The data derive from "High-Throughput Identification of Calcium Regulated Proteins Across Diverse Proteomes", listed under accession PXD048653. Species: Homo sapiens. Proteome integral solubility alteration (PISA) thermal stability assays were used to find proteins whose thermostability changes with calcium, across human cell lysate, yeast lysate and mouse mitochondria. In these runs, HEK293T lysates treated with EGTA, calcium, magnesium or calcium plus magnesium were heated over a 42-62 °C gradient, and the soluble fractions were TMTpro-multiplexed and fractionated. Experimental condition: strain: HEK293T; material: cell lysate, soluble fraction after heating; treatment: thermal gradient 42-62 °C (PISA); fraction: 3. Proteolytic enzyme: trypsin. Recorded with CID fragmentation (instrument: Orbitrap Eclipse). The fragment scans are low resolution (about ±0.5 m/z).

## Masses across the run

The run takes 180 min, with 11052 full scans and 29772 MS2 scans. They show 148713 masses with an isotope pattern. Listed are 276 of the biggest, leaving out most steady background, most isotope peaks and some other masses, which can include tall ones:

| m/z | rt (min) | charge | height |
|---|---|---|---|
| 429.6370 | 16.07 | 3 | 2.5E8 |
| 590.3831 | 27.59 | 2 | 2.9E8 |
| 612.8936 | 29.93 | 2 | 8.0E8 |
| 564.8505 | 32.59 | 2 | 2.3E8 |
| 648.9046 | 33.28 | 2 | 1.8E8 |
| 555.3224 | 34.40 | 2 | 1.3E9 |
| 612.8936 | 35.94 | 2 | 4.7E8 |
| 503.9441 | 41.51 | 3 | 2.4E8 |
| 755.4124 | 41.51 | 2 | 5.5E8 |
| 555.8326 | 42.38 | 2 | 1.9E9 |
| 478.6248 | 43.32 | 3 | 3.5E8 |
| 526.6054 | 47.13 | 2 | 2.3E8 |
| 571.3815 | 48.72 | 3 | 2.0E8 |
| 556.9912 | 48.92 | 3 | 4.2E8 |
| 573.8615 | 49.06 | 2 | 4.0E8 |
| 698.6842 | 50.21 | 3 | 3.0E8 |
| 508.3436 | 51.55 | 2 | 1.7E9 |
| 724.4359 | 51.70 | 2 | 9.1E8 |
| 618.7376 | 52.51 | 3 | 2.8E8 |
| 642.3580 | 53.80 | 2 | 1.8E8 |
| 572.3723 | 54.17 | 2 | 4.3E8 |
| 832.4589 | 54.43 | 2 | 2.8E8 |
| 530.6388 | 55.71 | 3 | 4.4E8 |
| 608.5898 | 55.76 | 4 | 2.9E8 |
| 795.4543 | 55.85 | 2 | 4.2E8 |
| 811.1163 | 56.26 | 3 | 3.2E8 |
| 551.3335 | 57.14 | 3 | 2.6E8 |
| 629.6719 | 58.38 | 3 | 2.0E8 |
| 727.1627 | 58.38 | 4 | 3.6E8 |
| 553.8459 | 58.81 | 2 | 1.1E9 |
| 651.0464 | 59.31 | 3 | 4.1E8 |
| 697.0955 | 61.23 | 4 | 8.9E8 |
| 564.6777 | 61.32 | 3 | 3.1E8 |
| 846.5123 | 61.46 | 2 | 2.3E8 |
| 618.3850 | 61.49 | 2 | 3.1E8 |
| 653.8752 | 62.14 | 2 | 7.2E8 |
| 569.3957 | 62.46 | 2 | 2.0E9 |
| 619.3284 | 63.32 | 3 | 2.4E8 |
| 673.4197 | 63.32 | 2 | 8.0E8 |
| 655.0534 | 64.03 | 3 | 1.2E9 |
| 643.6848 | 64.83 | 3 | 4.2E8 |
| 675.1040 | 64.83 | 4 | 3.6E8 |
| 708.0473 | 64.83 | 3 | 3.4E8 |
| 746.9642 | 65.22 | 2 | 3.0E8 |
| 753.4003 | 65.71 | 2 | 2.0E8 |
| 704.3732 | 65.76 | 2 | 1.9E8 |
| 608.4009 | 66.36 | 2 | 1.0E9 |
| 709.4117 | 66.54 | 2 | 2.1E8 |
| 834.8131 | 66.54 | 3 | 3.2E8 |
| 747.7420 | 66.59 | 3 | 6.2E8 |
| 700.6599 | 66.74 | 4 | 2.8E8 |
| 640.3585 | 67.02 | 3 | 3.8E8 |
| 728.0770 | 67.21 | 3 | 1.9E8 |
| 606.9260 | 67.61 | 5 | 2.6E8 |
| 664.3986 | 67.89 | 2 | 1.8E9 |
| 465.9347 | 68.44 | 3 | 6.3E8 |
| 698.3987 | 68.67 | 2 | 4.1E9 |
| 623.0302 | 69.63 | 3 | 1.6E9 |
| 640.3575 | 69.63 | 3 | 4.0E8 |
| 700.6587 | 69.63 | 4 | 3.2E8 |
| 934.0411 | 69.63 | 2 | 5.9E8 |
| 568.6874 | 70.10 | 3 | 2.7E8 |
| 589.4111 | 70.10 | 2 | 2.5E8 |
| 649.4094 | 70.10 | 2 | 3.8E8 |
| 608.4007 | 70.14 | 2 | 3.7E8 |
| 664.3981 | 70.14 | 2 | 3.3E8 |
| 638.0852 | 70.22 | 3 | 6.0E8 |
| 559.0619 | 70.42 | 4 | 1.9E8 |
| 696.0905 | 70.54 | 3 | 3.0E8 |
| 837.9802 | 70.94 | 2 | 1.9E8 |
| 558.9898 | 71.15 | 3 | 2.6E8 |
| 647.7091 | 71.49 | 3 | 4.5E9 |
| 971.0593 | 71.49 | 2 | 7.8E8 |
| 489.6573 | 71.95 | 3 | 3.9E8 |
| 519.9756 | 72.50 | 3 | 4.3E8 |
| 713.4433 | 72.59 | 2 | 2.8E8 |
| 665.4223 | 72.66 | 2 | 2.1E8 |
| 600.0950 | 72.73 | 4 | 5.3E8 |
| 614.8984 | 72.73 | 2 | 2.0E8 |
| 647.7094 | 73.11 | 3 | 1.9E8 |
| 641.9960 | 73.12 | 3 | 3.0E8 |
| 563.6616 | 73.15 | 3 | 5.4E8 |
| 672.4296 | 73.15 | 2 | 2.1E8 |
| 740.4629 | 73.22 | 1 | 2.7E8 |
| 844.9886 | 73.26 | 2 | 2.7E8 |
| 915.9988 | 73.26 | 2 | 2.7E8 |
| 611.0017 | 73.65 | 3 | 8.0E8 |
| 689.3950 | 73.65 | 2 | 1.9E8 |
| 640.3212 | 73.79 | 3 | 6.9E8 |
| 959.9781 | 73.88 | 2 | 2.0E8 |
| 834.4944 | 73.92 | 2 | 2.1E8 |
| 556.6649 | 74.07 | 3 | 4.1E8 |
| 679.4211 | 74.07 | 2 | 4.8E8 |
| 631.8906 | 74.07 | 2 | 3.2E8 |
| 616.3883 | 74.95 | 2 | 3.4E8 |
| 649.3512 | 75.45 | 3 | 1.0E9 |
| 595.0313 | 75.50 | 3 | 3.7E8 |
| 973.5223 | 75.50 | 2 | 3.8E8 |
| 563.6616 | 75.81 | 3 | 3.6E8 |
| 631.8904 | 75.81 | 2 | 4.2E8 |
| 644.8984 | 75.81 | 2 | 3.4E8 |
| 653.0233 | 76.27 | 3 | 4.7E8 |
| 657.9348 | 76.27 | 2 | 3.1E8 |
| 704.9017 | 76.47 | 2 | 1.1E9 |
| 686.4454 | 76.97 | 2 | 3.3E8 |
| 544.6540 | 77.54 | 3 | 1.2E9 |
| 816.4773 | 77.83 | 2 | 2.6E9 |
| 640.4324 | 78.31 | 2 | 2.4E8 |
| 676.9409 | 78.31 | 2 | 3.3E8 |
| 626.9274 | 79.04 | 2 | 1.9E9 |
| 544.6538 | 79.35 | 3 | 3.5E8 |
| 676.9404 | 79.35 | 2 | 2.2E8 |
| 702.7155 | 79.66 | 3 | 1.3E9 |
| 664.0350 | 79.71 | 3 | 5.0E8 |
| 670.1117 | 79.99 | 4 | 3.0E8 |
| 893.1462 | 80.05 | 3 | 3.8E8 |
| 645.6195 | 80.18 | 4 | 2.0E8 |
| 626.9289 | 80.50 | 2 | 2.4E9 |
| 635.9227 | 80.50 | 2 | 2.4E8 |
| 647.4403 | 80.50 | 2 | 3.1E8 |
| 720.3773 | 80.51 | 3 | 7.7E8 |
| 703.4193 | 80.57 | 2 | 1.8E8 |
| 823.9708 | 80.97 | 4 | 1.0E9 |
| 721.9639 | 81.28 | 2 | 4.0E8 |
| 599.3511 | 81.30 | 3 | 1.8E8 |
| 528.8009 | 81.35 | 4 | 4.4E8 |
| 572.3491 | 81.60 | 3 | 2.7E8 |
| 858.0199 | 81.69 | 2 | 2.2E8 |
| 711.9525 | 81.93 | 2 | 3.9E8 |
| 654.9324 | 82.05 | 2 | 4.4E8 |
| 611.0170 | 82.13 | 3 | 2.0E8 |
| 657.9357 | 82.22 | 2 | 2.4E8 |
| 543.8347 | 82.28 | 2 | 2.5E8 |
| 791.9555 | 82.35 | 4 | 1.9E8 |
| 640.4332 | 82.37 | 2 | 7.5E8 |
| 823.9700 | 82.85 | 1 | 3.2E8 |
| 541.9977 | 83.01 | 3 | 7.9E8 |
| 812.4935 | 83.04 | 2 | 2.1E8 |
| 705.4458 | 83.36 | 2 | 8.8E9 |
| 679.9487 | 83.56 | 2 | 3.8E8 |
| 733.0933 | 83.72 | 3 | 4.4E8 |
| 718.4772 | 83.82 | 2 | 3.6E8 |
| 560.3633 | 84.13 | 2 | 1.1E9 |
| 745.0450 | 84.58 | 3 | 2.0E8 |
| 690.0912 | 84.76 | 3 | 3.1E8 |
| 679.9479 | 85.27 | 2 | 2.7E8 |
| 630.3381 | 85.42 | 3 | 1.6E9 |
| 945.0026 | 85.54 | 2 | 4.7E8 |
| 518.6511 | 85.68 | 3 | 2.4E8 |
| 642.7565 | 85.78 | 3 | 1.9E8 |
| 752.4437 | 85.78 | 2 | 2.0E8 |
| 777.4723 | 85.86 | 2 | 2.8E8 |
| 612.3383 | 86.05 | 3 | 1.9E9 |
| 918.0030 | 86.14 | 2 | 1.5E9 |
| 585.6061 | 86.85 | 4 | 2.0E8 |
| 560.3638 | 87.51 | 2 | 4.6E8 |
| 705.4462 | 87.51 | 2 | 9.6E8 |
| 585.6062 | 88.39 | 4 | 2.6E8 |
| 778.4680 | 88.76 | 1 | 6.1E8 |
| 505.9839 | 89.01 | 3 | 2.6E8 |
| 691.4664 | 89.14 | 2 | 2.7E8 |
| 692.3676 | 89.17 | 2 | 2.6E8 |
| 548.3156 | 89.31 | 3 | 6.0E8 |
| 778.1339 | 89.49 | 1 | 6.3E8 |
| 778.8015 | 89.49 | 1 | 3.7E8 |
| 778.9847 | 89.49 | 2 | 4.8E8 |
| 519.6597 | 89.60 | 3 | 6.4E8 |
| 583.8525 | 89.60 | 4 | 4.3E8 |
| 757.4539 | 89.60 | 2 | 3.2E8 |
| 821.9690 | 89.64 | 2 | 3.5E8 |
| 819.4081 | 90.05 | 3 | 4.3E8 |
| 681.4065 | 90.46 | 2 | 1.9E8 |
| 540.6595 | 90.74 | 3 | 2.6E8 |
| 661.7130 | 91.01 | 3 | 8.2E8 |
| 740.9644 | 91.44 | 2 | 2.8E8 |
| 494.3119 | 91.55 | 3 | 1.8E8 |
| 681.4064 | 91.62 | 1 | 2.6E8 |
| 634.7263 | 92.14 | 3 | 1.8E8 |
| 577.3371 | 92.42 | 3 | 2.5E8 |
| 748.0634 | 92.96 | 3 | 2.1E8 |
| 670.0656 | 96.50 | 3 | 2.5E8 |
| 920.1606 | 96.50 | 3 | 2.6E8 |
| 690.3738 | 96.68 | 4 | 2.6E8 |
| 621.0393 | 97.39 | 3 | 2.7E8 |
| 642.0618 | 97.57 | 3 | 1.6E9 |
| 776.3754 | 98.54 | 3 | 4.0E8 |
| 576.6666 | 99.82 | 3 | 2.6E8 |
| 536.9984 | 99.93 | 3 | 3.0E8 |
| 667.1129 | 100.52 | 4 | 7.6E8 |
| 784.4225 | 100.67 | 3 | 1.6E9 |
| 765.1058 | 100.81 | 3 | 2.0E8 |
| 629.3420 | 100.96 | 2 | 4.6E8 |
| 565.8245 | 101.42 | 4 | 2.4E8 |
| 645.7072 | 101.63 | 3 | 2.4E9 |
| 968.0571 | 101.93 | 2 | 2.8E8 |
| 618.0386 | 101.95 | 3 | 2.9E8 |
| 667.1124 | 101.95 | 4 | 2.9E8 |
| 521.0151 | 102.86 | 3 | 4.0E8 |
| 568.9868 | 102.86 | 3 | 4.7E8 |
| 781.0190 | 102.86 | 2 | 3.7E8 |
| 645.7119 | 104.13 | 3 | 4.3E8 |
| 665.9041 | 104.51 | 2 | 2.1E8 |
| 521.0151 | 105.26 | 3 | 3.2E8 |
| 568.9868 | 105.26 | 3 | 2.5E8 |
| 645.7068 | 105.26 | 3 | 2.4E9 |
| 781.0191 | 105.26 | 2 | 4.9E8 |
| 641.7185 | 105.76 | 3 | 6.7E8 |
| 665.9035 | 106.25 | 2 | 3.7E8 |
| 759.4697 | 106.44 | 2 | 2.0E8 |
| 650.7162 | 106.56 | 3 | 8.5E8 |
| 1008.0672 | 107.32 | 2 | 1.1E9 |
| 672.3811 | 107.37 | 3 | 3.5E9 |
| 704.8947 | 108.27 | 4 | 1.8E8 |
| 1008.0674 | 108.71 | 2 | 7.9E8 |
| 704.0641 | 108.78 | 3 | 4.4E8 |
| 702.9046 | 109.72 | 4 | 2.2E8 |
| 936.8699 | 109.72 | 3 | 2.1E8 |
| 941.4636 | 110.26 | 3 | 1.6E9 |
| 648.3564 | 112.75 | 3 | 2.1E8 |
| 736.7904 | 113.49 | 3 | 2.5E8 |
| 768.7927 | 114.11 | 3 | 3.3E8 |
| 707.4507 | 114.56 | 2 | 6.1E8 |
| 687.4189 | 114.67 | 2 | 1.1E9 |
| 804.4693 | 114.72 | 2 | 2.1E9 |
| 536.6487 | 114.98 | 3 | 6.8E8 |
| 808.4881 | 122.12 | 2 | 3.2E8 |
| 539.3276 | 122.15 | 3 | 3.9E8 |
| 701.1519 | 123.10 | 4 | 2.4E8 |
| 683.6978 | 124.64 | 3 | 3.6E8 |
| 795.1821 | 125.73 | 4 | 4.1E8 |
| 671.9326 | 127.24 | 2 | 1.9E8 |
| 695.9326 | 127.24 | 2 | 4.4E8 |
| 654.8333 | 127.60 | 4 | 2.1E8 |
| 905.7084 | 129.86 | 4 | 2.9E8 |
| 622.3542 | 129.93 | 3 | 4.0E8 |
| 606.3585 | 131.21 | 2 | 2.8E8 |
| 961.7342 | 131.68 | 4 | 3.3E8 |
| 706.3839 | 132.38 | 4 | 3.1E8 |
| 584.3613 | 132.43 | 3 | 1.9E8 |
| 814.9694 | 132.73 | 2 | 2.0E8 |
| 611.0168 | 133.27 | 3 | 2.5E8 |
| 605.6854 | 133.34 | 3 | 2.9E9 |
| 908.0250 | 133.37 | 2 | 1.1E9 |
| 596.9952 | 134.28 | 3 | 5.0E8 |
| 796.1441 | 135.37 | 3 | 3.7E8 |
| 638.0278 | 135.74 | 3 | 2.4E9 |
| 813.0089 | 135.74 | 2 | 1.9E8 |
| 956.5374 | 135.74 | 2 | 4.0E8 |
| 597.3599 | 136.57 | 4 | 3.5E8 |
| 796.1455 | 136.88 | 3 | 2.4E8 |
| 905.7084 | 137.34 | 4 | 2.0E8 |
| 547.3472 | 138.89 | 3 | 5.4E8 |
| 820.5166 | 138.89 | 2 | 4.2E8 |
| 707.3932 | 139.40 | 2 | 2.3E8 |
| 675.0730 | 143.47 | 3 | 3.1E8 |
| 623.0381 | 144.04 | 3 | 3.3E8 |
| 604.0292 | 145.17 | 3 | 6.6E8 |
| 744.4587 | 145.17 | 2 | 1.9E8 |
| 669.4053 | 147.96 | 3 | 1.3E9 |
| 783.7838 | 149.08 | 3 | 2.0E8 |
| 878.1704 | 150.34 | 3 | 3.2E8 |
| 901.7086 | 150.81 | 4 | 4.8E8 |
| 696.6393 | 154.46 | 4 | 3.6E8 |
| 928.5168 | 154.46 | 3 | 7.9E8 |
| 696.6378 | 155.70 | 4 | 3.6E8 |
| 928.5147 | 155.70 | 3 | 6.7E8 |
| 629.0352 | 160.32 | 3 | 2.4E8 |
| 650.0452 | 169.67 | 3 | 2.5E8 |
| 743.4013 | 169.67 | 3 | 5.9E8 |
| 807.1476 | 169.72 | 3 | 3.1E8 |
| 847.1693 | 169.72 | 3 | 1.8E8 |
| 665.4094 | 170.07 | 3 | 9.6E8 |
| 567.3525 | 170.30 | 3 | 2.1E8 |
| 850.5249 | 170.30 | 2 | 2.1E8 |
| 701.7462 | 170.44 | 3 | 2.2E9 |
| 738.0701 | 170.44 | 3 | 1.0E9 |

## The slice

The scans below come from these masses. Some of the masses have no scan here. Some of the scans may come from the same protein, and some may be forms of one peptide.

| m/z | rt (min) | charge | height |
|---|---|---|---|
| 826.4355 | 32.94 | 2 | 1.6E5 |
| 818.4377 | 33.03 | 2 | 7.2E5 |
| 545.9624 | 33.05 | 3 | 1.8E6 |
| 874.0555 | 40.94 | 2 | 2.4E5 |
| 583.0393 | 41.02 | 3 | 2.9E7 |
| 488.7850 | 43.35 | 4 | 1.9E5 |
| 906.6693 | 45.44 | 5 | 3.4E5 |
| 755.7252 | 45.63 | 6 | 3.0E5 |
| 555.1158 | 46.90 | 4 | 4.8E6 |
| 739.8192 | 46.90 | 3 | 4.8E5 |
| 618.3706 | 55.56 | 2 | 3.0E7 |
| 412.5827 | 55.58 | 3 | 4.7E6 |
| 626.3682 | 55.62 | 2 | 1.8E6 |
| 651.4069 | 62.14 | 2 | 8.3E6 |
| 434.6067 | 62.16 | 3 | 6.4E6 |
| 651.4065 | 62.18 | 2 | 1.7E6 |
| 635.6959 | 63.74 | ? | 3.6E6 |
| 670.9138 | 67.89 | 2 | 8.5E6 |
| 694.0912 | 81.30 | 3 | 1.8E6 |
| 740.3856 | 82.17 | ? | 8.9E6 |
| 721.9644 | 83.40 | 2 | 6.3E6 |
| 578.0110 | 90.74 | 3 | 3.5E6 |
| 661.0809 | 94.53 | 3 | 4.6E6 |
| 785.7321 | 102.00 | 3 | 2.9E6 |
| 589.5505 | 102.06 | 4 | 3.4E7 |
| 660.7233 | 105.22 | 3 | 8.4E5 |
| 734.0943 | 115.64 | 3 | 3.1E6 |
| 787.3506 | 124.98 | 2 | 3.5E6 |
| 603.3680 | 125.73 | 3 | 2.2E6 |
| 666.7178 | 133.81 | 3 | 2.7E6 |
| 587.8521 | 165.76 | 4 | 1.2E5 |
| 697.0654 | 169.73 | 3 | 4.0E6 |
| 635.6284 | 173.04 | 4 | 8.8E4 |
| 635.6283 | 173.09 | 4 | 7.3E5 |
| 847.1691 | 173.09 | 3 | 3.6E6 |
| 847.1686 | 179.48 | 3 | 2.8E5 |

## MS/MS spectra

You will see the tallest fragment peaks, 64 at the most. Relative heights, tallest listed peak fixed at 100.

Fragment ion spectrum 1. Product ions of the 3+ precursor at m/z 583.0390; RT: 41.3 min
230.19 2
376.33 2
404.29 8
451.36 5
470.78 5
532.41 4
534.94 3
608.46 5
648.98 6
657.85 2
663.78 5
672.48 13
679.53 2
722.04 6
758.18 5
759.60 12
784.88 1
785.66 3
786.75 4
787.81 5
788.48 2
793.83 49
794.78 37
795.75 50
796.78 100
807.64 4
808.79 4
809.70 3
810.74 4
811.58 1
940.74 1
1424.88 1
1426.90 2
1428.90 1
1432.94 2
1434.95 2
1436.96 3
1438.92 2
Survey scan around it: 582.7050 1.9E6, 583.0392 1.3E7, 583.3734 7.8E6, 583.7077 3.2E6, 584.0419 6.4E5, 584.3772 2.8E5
Fragment matches:
376.33 → a1
404.29 → b1 or b4 2+
451.36 → y1
470.78 → y3 2+
532.41 → b2
534.94 → y4 2+
608.46 → y5 2+
648.98 → b6 2+
672.48 → y6 2+
679.53 → b3
807.64 → b4
940.74 → y3
Ranked matches:
1. (tmtpro)-VQFQGK(tmtpro)K(tmtpro) (90%)

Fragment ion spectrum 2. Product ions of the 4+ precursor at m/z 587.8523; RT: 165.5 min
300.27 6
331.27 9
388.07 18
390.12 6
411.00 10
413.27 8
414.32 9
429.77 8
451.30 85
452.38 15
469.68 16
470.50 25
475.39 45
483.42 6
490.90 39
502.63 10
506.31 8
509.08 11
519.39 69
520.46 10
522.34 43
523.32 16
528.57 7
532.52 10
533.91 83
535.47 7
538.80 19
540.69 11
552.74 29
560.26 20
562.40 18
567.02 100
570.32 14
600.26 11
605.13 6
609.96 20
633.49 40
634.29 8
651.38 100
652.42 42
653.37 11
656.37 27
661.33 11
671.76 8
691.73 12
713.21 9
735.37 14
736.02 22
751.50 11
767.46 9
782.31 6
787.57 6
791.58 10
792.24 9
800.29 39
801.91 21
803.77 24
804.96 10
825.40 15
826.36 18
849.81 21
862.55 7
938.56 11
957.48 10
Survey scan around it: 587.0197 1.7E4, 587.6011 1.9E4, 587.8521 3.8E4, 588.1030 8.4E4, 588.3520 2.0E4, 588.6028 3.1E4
Fragment matches:
451.30 → y1
452.38 → y1 M+1
519.39 → b6 2+
522.34 → y2
523.32 → y2 M+1
651.38 → y3
652.42 → y3 M+1
656.37 → y6 2+
735.37 → b7 2+
800.29 → b8 2+
825.40 → b4
849.81 → b9 2+
862.55 → y5-NH3
938.56 → b5
Ranked matches:
1. (tmtpro)-YLDEIVK(tmtpro)EVEAK(tmtpro) (99%)

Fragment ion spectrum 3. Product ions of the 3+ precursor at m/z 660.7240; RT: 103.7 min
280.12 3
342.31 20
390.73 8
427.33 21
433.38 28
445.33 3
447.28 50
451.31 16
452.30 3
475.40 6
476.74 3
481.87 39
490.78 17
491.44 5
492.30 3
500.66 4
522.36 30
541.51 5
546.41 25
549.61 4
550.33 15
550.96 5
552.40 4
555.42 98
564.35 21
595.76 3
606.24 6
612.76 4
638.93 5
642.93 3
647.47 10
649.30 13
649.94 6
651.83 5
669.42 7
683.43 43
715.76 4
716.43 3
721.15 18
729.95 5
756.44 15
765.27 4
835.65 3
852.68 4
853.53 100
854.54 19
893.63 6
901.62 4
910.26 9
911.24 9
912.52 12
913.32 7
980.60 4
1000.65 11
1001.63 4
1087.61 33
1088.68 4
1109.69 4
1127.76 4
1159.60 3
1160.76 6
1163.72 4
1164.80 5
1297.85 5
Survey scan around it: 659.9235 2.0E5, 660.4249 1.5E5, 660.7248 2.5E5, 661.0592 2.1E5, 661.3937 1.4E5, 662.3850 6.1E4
Fragment matches:
342.31 → b4 2+
390.73 → b5 2+
427.33 → y5 2+
433.38 → y1-H2O
447.28 → b6 2+ or a2
451.31 → y1
452.30 → y1 M+1
475.40 → b2
481.87 → b7-H2O 2+
490.78 → b7 2+
522.36 → y2
546.41 → b3
555.42 → b8-H2O 2+
564.35 → b8 2+
647.47 → b10-H2O 2+
649.30 → y9 2+
669.42 → y3
683.43 → b4
721.15 → b11-H2O 2+
729.95 → b11 2+
756.44 → y4
853.53 → y5
854.54 → y5 M+1
893.63 → b6
980.60 → b7
1000.65 → y6
1001.63 → y6 M+1
1087.61 → y7
1088.68 → y7 M+1
1109.69 → b8-H2O
1127.76 → b8
1297.85 → y9
Ranked matches:
1. (tmtpro)-GIAHPISFPSFAK(tmtpro) (99%)

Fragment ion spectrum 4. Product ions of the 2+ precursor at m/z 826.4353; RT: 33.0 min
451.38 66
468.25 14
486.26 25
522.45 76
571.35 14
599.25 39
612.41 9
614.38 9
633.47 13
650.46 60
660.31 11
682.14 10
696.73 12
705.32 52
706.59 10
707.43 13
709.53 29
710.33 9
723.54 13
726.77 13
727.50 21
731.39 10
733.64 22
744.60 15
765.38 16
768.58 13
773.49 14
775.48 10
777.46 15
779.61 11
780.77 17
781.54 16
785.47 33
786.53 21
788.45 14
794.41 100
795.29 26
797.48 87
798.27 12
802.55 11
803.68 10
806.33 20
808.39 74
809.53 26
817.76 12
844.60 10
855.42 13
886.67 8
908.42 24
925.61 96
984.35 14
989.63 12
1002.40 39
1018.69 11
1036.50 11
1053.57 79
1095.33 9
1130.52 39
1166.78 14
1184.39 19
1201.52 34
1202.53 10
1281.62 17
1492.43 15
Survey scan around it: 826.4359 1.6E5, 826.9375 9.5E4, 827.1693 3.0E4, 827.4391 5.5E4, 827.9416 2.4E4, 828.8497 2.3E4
Fragment matches:
451.38 → y1
468.25 → b4-H2O
486.26 → b4
522.45 → y2
599.25 → b5
633.47 → y3-NH3
650.46 → y3
705.32 → y9 2+
709.53 → b6-H2O
727.50 → b6
797.48 → y4
817.76 → precursor-H2O 2+
855.42 → b7
908.42 → y5-NH3
925.61 → y5
984.35 → b8-H2O
1002.40 → b8
1036.50 → y6-NH3
1053.57 → y6
1130.52 → b9
1166.78 → y7
1201.52 → b10
1202.53 → b10 M+1
1281.62 → y8
Ranked matches:
1. LEQDLQQM(ox)QAK(tmtpro) (99%)

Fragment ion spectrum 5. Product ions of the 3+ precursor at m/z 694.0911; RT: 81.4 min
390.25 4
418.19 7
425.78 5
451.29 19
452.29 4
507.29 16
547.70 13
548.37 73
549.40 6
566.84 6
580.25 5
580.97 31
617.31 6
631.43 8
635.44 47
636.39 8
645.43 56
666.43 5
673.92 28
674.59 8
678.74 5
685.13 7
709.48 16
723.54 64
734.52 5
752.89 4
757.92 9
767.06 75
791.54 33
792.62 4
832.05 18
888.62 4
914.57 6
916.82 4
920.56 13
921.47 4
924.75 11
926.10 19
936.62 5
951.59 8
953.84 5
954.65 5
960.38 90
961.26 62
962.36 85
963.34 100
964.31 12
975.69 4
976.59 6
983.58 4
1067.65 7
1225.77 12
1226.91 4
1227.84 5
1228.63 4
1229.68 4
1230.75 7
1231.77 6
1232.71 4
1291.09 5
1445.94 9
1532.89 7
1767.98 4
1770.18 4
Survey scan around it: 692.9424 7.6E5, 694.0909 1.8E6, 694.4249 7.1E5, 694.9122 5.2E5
Fragment matches:
390.25 → a1
418.19 → b1
425.78 → b2 2+
451.29 → y1
452.29 → y1 M+1
507.29 → b3 2+
548.37 → y2
549.40 → y2 M+1
580.97 → b4 2+
635.44 → y3
636.39 → y3 M+1
645.43 → b5 2+
673.92 → b6 2+
723.54 → b7 2+
734.52 → y4
757.92 → b8-H2O 2+
767.06 → b8 2+
791.54 → y5
792.62 → y5 M+1
832.05 → y9 2+
920.56 → y6
921.47 → y6 M+1
1067.65 → y7
1230.75 → y8
1231.77 → y8 M+1
1445.94 → b7
1532.89 → b8
Ranked matches:
1. (tmtpro)-IK(tmtpro)YFEGVSPK(tmtpro) (99%)

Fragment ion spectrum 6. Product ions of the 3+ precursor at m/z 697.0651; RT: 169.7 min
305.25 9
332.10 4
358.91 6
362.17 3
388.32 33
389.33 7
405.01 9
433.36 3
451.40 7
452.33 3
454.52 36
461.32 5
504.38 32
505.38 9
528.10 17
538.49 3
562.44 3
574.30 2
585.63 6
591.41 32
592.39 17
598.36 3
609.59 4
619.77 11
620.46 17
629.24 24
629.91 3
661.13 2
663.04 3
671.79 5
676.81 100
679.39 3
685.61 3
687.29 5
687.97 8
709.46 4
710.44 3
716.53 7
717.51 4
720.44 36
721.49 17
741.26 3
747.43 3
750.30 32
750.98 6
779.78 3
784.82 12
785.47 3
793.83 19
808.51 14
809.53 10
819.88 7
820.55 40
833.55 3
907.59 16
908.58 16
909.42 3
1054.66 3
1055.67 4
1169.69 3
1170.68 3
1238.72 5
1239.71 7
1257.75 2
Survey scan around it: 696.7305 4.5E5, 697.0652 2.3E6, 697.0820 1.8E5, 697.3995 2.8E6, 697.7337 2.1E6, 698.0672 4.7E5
Fragment matches: none made
Ranked matches: no reliable match

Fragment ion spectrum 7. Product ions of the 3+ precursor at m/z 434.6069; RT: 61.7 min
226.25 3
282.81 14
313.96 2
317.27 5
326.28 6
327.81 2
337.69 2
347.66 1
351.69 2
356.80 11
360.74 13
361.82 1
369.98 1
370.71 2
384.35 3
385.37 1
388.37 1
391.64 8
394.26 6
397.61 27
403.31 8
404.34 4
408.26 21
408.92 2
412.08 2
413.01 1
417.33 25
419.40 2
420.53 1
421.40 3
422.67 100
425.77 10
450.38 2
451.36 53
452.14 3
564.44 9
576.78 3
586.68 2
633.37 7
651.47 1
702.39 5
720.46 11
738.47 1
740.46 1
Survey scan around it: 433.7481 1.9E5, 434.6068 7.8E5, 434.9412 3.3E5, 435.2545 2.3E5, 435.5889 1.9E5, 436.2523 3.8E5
Fragment matches:
226.25 → y1 2+
282.81 → y2 2+
360.74 → b5-H2O 2+
425.77 → y6 2+
451.36 → y1
564.44 → y2
720.46 → b5-H2O
Ranked matches:
1. (tmtpro)-FAGASIK(tmtpro) (98%)

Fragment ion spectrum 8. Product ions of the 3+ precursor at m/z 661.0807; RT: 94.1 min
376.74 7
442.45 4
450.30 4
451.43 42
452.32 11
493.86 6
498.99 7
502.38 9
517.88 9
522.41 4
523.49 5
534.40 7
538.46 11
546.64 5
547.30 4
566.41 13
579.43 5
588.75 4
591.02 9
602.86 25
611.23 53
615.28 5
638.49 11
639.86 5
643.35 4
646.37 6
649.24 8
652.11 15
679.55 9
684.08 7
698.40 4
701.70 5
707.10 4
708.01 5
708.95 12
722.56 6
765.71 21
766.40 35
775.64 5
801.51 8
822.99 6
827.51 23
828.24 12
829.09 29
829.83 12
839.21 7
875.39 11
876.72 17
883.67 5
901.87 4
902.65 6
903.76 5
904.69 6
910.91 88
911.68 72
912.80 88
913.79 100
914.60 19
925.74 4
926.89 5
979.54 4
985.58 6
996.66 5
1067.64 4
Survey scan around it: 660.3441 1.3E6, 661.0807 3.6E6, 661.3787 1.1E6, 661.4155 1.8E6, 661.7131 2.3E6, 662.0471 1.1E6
Fragment matches:
451.43 → y1
591.02 → y5 2+
615.28 → b2
684.08 → y7 2+
765.71 → y8 2+
766.40 → b8 2+
801.51 → b4
883.67 → y2
985.58 → b6
996.66 → y3
Ranked matches:
1. (tmtpro)-FYGELALK(tmtpro)K(tmtpro) (90%)

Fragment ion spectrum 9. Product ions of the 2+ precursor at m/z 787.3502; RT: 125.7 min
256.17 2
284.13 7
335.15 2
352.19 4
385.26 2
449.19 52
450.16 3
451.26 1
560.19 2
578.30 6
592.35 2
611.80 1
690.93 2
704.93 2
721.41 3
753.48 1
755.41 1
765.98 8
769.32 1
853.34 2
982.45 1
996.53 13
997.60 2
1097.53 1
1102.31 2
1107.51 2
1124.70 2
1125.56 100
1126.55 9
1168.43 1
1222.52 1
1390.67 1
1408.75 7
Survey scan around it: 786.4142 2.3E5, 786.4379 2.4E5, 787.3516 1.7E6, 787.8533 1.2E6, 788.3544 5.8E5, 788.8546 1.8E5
Fragment matches: none made
Ranked matches: unidentified

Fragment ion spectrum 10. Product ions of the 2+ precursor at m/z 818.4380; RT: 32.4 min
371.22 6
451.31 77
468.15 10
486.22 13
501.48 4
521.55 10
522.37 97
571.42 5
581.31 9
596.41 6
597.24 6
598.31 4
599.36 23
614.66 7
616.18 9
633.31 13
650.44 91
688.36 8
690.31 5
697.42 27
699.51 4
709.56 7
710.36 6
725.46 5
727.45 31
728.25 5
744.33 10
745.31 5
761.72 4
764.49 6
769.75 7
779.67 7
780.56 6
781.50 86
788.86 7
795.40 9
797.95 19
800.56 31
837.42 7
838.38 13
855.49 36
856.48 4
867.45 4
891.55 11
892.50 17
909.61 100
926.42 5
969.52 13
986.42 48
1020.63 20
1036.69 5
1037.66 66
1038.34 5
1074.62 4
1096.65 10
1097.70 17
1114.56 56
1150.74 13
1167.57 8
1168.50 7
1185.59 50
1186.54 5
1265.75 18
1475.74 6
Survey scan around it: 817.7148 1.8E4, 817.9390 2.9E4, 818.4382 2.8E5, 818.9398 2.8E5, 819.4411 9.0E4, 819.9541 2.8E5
Against scan 4, this peptide measures about 15.99 Da lighter. Recurring here: that scan's b4, b5, b6, b7, y1, y2 and y3. Shifted by that mass: that scan's b8 to 986.42, b9 to 1114.56, b10 to 1185.59, y4 to 781.50, y5 to 909.61.
Fragment matches:
371.22 → b3
451.31 → y1
468.15 → b4-H2O
486.22 → b4
522.37 → y2
571.42 → a5
581.31 → b5-H2O
599.36 → b5
633.31 → y8 2+ or y3-NH3
650.44 → y3
697.42 → y9 2+
727.45 → b6
728.25 → b6 M+1
764.49 → y4-NH3
781.50 → y4
837.42 → b7-H2O
838.38 → b7-NH3
855.49 → b7
856.48 → b7 M+1
891.55 → y5-H2O
892.50 → y5-NH3
909.61 → y5
969.52 → b8-NH3
986.42 → b8
1020.63 → y6-NH3
1037.66 → y6
1096.65 → b9-H2O
1114.56 → b9
1150.74 → y7
1167.57 → b10-H2O
1185.59 → b10
1186.54 → b10 M+1
1265.75 → y8
Ranked matches:
1. LEQDLQQMQAK(tmtpro) (99%)

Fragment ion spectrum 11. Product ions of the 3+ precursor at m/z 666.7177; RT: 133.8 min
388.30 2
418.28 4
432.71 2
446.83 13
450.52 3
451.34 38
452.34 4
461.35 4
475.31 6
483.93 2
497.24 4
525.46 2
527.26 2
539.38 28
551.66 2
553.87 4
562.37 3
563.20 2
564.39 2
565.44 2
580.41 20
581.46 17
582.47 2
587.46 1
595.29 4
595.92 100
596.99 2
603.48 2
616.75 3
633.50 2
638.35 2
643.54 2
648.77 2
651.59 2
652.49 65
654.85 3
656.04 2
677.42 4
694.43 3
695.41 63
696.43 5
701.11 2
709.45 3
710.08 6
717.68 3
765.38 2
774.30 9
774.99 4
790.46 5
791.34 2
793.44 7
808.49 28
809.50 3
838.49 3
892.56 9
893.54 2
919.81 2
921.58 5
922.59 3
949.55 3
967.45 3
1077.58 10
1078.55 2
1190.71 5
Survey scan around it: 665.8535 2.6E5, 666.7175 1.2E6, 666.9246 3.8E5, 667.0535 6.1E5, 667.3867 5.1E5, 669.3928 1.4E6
Fragment matches:
418.28 → b1
446.83 → b5 2+
451.34 → y1
452.34 → y1 M+1
461.35 → y5 2+
475.31 → b6 2+
525.46 → y6 2+
539.38 → b7 2+
553.87 → y7 2+
562.37 → y2-H2O
580.41 → y2
595.92 → b8 2+
652.49 → b9 2+
677.42 → y3-H2O
695.41 → y3
696.43 → y3 M+1
709.45 → y10 2+
774.30 → b11 2+
790.46 → y4-H2O
791.34 → y4-H2O M+1
793.44 → b4
808.49 → y4
809.50 → y4 M+1
892.56 → b5
893.54 → b5 M+1
921.58 → y5
922.59 → y5 M+1
949.55 → b6
1077.58 → b7
1078.55 → b7 M+1
1190.71 → b8
Ranked matches:
1. (tmtpro)-LYPDVGQLIDEK(tmtpro) (99%)

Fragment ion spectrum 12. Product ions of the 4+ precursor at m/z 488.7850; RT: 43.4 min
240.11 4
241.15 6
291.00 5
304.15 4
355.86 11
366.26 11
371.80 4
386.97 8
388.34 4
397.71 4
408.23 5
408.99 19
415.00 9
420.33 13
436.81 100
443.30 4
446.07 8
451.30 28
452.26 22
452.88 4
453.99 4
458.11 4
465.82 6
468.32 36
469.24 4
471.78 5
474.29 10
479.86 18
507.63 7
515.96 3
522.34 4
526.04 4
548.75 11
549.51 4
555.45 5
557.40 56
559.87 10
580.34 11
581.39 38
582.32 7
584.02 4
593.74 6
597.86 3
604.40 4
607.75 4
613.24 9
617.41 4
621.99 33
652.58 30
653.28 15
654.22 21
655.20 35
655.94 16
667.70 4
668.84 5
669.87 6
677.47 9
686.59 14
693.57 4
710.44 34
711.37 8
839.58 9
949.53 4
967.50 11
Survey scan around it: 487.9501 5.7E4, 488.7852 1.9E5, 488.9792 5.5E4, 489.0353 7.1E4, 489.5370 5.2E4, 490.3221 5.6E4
Fragment matches:
355.86 → b3 2+
415.00 → y8 3+
420.33 → b4 2+
436.81 → y5 2+
451.30 → y1
468.32 → b1
469.24 → b1 M+1
557.40 → y7 2+
581.39 → b2
582.32 → b2 M+1
621.99 → y8 2+
677.47 → y9-H2O 2+
686.59 → y9 2+
710.44 → b3
711.37 → b3 M+1
839.58 → b4
949.53 → b5-H2O
967.50 → b5
Ranked matches:
1. (tmtpro)-YLEEQIGAHRK(tmtpro) (99%)

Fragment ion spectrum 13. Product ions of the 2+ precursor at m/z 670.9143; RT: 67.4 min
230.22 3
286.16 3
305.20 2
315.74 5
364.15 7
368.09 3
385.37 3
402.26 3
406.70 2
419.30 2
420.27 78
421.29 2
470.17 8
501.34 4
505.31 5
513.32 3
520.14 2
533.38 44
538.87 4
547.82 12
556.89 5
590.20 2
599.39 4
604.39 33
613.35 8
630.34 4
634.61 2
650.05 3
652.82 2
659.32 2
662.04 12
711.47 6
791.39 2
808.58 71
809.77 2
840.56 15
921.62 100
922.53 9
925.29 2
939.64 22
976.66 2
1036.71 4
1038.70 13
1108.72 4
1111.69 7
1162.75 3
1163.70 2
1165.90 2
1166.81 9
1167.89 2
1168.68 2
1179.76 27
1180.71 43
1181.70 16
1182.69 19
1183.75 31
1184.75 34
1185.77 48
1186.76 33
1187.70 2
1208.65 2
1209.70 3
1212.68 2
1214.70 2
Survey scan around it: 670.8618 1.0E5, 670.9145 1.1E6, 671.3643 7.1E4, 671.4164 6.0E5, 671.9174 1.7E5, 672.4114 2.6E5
Fragment matches:
286.16 → y2-NH3
385.37 → y3-NH3
402.26 → y3
420.27 → b1
421.29 → b1 M+1
501.34 → y4
505.31 → a2
533.38 → b2
613.35 → b3-NH3
630.34 → b3
662.04 → precursor-H2O 2+
711.47 → y6
808.58 → y7
809.77 → y7 M+1
840.56 → b5
921.62 → y8
922.53 → y8 M+1
939.64 → b6
1038.70 → b7
1166.81 → b8
1167.89 → b8 M+1
Ranked matches:
1. (tmtpro)-DLPPLVVQR (99%)

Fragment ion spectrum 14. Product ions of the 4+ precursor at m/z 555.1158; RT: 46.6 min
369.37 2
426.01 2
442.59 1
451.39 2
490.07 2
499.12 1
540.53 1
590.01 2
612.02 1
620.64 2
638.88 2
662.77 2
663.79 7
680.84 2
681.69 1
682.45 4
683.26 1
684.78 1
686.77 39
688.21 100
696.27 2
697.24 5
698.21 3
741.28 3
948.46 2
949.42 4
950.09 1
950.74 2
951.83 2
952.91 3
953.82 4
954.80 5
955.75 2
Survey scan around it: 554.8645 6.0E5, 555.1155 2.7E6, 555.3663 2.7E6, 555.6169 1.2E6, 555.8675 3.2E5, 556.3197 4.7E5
Fragment matches:
369.37 → b1 2+
426.01 → b2 2+
620.64 → y5 2+
741.28 → y7 2+
Ranked matches:
1. (tmtpro)-K(tmtpro)LQENLK(tmtpro)K(tmtpro) (90%)

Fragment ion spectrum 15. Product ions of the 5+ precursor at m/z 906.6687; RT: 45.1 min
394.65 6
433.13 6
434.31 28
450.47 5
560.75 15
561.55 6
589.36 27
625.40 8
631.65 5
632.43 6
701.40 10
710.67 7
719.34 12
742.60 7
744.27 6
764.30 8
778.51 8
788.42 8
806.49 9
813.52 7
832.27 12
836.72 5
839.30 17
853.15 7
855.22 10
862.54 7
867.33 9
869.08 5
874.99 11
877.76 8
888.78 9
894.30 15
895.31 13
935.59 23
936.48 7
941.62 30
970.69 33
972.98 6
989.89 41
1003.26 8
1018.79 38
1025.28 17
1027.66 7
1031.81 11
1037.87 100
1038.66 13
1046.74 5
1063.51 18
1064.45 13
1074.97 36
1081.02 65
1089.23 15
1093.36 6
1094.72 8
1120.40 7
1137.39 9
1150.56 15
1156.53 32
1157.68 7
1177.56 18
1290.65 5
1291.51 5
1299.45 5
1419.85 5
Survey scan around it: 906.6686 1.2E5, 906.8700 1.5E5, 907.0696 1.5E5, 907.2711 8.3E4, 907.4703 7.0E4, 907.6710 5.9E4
Fragment matches:
434.31 → b1
560.75 → b8 2+
589.36 → y2-H2O or b9 2+
625.40 → y7 2+
632.43 → b3
701.40 → b4-H2O
719.34 → b4
788.42 → b5-H2O
806.49 → b5
862.54 → y11 2+
894.30 → y18 3+
935.59 → b6 or y20-H2O 3+
941.62 → y20 3+
970.69 → y21 3+
989.89 → y22 3+
1003.26 → y14 2+
1018.79 → b19 2+ or y23 3+
1037.87 → y24 3+
1063.51 → b7
1064.45 → b7 M+1
1081.02 → y25 3+
1120.40 → b8
1137.39 → y27 3+
1156.53 → y28 3+
1177.56 → b9
1290.65 → b10
1291.51 → b10 M+1
Ranked matches:
1. (tmtpro)-EPTSSEQGGLEGSGSAAGEGK(tmtpro)PALSEEERQEQTK(tmtpro)R (99%)

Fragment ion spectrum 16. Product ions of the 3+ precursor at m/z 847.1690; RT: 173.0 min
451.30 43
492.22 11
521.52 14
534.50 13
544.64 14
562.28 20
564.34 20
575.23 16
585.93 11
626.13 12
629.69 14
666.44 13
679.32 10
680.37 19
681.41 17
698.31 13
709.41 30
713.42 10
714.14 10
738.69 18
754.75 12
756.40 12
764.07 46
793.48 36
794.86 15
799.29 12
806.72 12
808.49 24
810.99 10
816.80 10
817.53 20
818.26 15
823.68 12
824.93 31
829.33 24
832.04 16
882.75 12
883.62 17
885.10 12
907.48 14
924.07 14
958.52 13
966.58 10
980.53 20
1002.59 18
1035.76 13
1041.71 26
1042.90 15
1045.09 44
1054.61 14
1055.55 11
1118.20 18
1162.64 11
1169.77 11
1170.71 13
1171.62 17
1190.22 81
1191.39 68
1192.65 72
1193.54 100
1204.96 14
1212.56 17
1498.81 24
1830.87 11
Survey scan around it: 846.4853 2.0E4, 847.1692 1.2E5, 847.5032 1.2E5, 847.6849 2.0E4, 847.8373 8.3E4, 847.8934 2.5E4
Fragment matches:
451.30 → y1
521.52 → y4 2+
562.28 → b3
709.41 → b4
793.48 → b12 2+
808.49 → b5
883.62 → y2
907.48 → b6
980.53 → y12-H2O 2+
1041.71 → y4
1042.90 → y4 M+1
1045.09 → b14 2+
1054.61 → b7
1055.55 → b7 M+1
1169.77 → b8
1170.71 → y5
1498.81 → b11
Ranked matches:
1. (tmtpro)-GSIFVVFDSIESAK(tmtpro)K(tmtpro) (99%)

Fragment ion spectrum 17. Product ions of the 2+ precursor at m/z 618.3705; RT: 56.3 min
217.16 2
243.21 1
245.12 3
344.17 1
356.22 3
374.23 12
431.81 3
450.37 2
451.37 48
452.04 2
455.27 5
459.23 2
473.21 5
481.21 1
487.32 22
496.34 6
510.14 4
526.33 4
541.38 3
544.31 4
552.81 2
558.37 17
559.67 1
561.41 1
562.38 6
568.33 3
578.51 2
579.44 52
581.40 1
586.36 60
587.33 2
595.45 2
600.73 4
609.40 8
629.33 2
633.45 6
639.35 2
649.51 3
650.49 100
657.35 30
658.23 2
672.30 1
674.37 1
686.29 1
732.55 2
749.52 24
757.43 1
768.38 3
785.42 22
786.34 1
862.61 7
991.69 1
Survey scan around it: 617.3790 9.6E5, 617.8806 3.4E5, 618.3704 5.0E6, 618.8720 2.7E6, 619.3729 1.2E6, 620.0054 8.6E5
Fragment matches:
245.12 → b2
356.22 → b3-H2O
374.23 → b3
431.81 → y5 2+
451.37 → y1
459.23 → a4
487.32 → b4
496.34 → y6 2+
558.37 → a5
562.38 → y2-NH3
568.33 → b5-H2O
579.44 → y2
586.36 → b5
587.33 → b5 M+1
609.40 → precursor-H2O 2+
629.33 → a6
633.45 → y3-NH3
650.49 → y3
657.35 → b6
658.23 → b6 M+1
749.52 → y4
768.38 → b7-NH3
785.42 → b7
786.34 → b7 M+1
862.61 → y5
Ranked matches:
1. MLELVAQK(tmtpro) (99%)

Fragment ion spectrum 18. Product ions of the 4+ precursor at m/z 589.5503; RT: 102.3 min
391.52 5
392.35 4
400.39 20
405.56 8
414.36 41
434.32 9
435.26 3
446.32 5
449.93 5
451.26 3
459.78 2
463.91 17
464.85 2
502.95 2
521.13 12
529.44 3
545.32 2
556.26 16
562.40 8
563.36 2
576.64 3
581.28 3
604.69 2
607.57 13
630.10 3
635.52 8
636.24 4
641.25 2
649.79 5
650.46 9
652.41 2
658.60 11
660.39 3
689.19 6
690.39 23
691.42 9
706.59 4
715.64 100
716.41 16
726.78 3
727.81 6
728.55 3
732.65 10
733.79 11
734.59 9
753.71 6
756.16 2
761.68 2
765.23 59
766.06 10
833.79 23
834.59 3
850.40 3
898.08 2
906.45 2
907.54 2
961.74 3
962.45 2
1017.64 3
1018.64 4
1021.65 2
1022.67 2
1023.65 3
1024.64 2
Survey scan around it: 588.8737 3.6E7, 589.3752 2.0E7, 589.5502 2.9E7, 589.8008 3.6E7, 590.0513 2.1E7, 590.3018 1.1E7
Fragment matches:
414.36 → b4 2+
434.32 → b1
435.26 → b1 M+1
463.91 → b5 2+
521.13 → y8 2+
556.26 → y13 3+
562.40 → b2
563.36 → b2 M+1
652.41 → y5
658.60 → b8 2+
690.39 → b3
691.42 → b3 M+1
715.64 → y11 2+
765.23 → y12 2+
833.79 → y13 2+
Ranked matches:
1. (tmtpro)-EQQHVMEELFQSSFRR (99%)

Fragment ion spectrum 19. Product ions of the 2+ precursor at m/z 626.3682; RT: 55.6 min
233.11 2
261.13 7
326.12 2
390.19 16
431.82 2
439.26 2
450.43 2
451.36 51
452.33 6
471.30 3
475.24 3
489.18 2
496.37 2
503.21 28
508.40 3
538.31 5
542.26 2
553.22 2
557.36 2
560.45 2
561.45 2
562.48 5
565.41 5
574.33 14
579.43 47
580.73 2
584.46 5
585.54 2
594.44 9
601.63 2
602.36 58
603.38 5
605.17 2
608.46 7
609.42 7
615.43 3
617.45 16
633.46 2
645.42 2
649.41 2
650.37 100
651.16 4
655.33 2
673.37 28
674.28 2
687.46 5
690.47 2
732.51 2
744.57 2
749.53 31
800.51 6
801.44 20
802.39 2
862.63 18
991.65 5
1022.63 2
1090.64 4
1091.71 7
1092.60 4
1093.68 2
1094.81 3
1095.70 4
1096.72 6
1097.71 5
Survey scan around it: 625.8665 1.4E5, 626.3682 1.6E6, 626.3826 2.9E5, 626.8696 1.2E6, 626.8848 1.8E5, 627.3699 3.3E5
Relative to scan 17, the neutral mass is about 16.00 Da heavier. Shared peaks include scan 17's y1, y2, y3, y4, y5 and y6 2+. Moved by the same mass: that scan's b2 to 261.13, b3 to 390.19, b4 to 503.21, b5 to 602.36, b6 to 673.37.
Fragment matches:
233.11 → a2
261.13 → b2
390.19 → b3
451.36 → y1
452.33 → y1 M+1
475.24 → a4
496.37 → y6 2+
503.21 → b4
562.48 → y2-NH3
574.33 → a5
579.43 → y2
584.46 → b5-H2O
602.36 → b5
603.38 → b5 M+1
617.45 → precursor-H2O 2+
645.42 → a6
650.37 → y3
655.33 → b6-H2O
673.37 → b6
674.28 → b6 M+1
732.51 → y4-NH3
749.53 → y4
801.44 → b7
802.39 → b7 M+1
862.63 → y5
991.65 → y6
Ranked matches:
1. M(ox)LELVAQK(tmtpro) (99%)

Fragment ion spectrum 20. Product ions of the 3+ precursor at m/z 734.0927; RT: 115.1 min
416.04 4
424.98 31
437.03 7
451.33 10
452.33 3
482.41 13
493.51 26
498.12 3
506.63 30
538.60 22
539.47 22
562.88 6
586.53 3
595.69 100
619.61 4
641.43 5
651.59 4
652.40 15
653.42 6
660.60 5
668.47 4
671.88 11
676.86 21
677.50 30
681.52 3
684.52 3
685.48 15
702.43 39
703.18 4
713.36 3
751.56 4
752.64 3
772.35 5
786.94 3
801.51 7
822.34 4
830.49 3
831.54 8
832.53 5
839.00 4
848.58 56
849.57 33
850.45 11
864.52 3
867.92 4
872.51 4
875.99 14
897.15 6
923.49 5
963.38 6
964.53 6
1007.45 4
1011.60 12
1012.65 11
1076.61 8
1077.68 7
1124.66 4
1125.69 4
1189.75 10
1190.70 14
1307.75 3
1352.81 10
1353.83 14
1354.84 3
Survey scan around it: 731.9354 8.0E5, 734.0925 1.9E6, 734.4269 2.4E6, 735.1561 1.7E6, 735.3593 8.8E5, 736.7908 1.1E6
Fragment matches:
424.98 → y5 2+
451.33 → y1
452.33 → y1 M+1
482.41 → b6 2+
506.63 → y6 2+
562.88 → y7 2+
595.69 → b8 2+
619.61 → y8 2+
652.40 → y3
653.42 → y3 M+1
676.86 → b9 2+
751.56 → y4
830.49 → y5-H2O
831.54 → y5-NH3
848.58 → y5
849.57 → y5 M+1
1011.60 → y6
1076.61 → b7
1077.68 → b7 M+1
1124.66 → y7
1189.75 → b8
1352.81 → b9
Ranked matches:
1. (tmtpro)-LIGTNC(cam)IIYPVNSK(tmtpro) (99%)

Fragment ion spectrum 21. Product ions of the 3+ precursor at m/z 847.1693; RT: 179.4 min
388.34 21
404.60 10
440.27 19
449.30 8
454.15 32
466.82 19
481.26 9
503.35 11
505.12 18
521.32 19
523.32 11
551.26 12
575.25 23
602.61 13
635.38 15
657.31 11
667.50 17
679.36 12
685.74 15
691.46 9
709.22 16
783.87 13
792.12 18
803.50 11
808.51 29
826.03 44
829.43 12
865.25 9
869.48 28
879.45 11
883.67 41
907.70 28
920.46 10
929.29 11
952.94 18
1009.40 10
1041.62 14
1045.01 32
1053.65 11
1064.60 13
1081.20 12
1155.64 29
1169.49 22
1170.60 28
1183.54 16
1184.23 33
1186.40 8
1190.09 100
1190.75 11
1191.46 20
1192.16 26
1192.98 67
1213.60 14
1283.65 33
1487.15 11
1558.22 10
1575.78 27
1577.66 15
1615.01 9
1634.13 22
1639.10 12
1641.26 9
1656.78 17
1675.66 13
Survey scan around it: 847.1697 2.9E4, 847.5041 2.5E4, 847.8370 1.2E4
Same precursor as scan 16, but 6 min later. The peaks in common include that scan's b4, b5, b8, b14 2+, y2, y4, y4 2+ and y5.
Fragment matches:
449.30 → b2
454.15 → b6 2+
521.32 → y4 2+
685.74 → y7 2+ or b10 2+
709.22 → b4
808.51 → b5
829.43 → b13 2+
883.67 → y2
907.70 → b6 or y11-NH3 2+
1041.62 → y4
1045.01 → b14 2+
1169.49 → b8
1170.60 → y5
1283.65 → y6
1656.78 → b13
Ranked matches:
1. (tmtpro)-GSIFVVFDSIESAK(tmtpro)K(tmtpro) (99%)

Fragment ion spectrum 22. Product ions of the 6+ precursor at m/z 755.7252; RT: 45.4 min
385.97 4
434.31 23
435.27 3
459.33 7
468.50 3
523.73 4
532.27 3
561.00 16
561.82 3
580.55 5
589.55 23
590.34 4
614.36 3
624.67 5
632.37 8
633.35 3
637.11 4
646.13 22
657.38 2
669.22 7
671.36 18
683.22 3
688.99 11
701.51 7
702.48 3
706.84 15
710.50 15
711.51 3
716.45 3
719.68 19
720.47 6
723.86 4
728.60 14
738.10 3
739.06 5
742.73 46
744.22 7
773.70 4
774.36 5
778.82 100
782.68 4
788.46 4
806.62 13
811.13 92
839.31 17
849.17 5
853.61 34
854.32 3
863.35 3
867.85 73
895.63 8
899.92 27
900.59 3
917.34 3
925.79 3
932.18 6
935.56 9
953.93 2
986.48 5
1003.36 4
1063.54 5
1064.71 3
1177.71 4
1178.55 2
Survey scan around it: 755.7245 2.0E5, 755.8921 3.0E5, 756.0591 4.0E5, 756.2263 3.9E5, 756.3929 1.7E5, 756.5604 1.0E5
The same neutral mass as scan 15, at another charge and at about the same time. Shared peaks include scan 15's b1, b3, b4, b5, b7, b8 2+ and b9.
Fragment matches:
434.31 → b1
435.27 → b1 M+1
561.00 → b8 2+
589.55 → y2-H2O or b9 2+
632.37 → b3
633.35 → b3 M+1
646.13 → b10 2+
701.51 → b4-H2O
702.48 → b4-H2O M+1
710.50 → b11 2+
719.68 → b4
788.46 → b5-H2O
806.62 → b5
811.13 → b14 2+
935.56 → b6
1063.54 → b7
1064.71 → b7 M+1
1177.71 → b9
1178.55 → b9 M+1
Ranked matches:
1. (tmtpro)-EPTSSEQGGLEGSGSAAGEGK(tmtpro)PALSEEERQEQTK(tmtpro)R (90%)

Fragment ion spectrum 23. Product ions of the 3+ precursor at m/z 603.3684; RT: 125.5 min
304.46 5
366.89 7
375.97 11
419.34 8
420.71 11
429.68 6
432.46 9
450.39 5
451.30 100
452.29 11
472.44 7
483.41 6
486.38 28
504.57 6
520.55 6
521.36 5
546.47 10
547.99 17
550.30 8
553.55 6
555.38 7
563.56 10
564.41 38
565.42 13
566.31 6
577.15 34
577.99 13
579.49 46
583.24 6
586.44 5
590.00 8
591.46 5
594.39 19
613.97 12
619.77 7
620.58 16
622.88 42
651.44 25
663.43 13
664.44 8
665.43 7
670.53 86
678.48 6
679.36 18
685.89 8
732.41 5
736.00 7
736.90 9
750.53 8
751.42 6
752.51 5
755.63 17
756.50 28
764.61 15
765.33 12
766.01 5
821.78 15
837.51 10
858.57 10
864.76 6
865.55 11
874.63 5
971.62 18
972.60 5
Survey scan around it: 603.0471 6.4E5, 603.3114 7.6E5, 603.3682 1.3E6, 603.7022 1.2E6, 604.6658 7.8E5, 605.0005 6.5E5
Fragment matches:
419.34 → y4 2+
420.71 → b6-H2O 2+
451.30 → y1
452.29 → y1 M+1
486.38 → b7 2+
564.41 → y2
565.42 → y2 M+1
579.49 → b8 2+
613.97 → b9-H2O 2+
622.88 → b9 2+
651.44 → y3
670.53 → b10-H2O 2+
679.36 → b10 2+ or y10-H2O 2+
837.51 → y4
858.57 → b6
971.62 → b7
972.60 → b7 M+1
Ranked matches:
1. (tmtpro)-QLPGSAIWSIK(tmtpro) (99%)

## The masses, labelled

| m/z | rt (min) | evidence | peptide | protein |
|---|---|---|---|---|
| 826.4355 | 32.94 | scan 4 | LEQDLQQM(ox)QAK(tmtpro) | TPR |
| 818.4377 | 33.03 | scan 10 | LEQDLQQMQAK(tmtpro) | TPR |
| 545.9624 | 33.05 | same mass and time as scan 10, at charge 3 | LEQDLQQMQAK(tmtpro) | TPR |
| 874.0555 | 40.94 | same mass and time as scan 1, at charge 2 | (tmtpro)-VQFQGK(tmtpro)K(tmtpro) | SSB |
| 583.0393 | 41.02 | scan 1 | (tmtpro)-VQFQGK(tmtpro)K(tmtpro) | SSB |
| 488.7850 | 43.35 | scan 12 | (tmtpro)-YLEEQIGAHRK(tmtpro) | KMT2C |
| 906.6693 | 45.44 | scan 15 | (tmtpro)-EPTSSEQGGLEGSGSAAGEGK(tmtpro)PALSEEERQEQTK(tmtpro)R | UBXN1 |
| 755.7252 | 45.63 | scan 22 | (tmtpro)-EPTSSEQGGLEGSGSAAGEGK(tmtpro)PALSEEERQEQTK(tmtpro)R | UBXN1 |
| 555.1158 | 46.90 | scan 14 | (tmtpro)-K(tmtpro)LQENLK(tmtpro)K(tmtpro) | UBE2O |
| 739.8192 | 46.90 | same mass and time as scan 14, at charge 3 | (tmtpro)-K(tmtpro)LQENLK(tmtpro)K(tmtpro) | UBE2O |
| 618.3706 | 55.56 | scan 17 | MLELVAQK(tmtpro) | UBXN1 |
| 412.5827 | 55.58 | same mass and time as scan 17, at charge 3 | MLELVAQK(tmtpro) | UBXN1 |
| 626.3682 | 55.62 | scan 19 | M(ox)LELVAQK(tmtpro) | UBXN1 |
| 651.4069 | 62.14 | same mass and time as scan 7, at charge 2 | (tmtpro)-FAGASIK(tmtpro) | IGF2BP3 (or a close relative) |
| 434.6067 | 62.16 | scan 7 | (tmtpro)-FAGASIK(tmtpro) | IGF2BP3 (or a close relative) |
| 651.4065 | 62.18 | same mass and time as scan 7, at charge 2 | (tmtpro)-FAGASIK(tmtpro) | IGF2BP3 (or a close relative) |
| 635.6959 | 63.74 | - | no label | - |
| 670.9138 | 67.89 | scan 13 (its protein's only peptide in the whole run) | (tmtpro)-DLPPLVVQR | BLOC1S3 (rests on one peptide) |
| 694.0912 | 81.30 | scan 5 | (tmtpro)-IK(tmtpro)YFEGVSPK(tmtpro) | PRKDC |
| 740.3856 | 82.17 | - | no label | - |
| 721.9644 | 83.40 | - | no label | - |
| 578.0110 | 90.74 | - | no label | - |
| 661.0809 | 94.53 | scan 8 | (tmtpro)-FYGELALK(tmtpro)K(tmtpro) | PRKDC |
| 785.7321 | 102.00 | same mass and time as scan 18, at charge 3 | (tmtpro)-EQQHVMEELFQSSFRR | PRKDC |
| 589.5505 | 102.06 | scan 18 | (tmtpro)-EQQHVMEELFQSSFRR | PRKDC |
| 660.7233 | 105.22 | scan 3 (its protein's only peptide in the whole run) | (tmtpro)-GIAHPISFPSFAK(tmtpro) | ZNF451 (rests on one peptide) |
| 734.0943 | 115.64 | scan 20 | (tmtpro)-LIGTNC(cam)IIYPVNSK(tmtpro) | UBE2O |
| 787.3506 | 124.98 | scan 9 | no label | - |
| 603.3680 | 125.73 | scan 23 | (tmtpro)-QLPGSAIWSIK(tmtpro) | KMT2C |
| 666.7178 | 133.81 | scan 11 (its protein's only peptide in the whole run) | (tmtpro)-LYPDVGQLIDEK(tmtpro) | SESN1 (rests on one peptide) |
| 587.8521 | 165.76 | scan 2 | (tmtpro)-YLDEIVK(tmtpro)EVEAK(tmtpro) | TPR |
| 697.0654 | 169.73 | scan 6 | no label | - |
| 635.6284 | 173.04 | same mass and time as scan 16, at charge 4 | (tmtpro)-GSIFVVFDSIESAK(tmtpro)K(tmtpro) | SSB |
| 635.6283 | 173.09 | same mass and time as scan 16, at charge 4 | (tmtpro)-GSIFVVFDSIESAK(tmtpro)K(tmtpro) | SSB |
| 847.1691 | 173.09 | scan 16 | (tmtpro)-GSIFVVFDSIESAK(tmtpro)K(tmtpro) | SSB |
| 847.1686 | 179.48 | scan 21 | (tmtpro)-GSIFVVFDSIESAK(tmtpro)K(tmtpro) | SSB |

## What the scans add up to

- Scans 1, 16 and 21: 2 peptides of Lupus La protein (SSB, P05455). These scans cover residues 152-166 and 355-361 of its 408 residues.
- Scans 2, 4 and 10: 2 peptides of Nucleoprotein TPR (TPR, P12270). These scans cover residues 422-433 and 1286-1296 of its 2363 residues.
- Scans 5, 8 and 18: 3 peptides of DNA-dependent protein kinase catalytic subunit (PRKDC, P78527). These scans cover residues 156-164, 680-689 and 1769-1784 of its 4128 residues.
- Scans 12 and 23: 2 peptides of Histone-lysine N-methyltransferase 2C (KMT2C, Q8NEZ4). These scans cover residues 873-883 and 3197-3207 of its 4911 residues.
- Scans 14 and 20: 2 peptides of (E3-independent) E2 ubiquitin-conjugating enzyme (UBE2O, Q9C0C9). These scans cover residues 177-190 and 859-866 of its 1292 residues.
- Scans 15, 17, 19 and 22: 2 peptides of UBX domain-containing protein 1 (UBXN1, Q04323). These scans cover residues 63-105 of its 297 residues.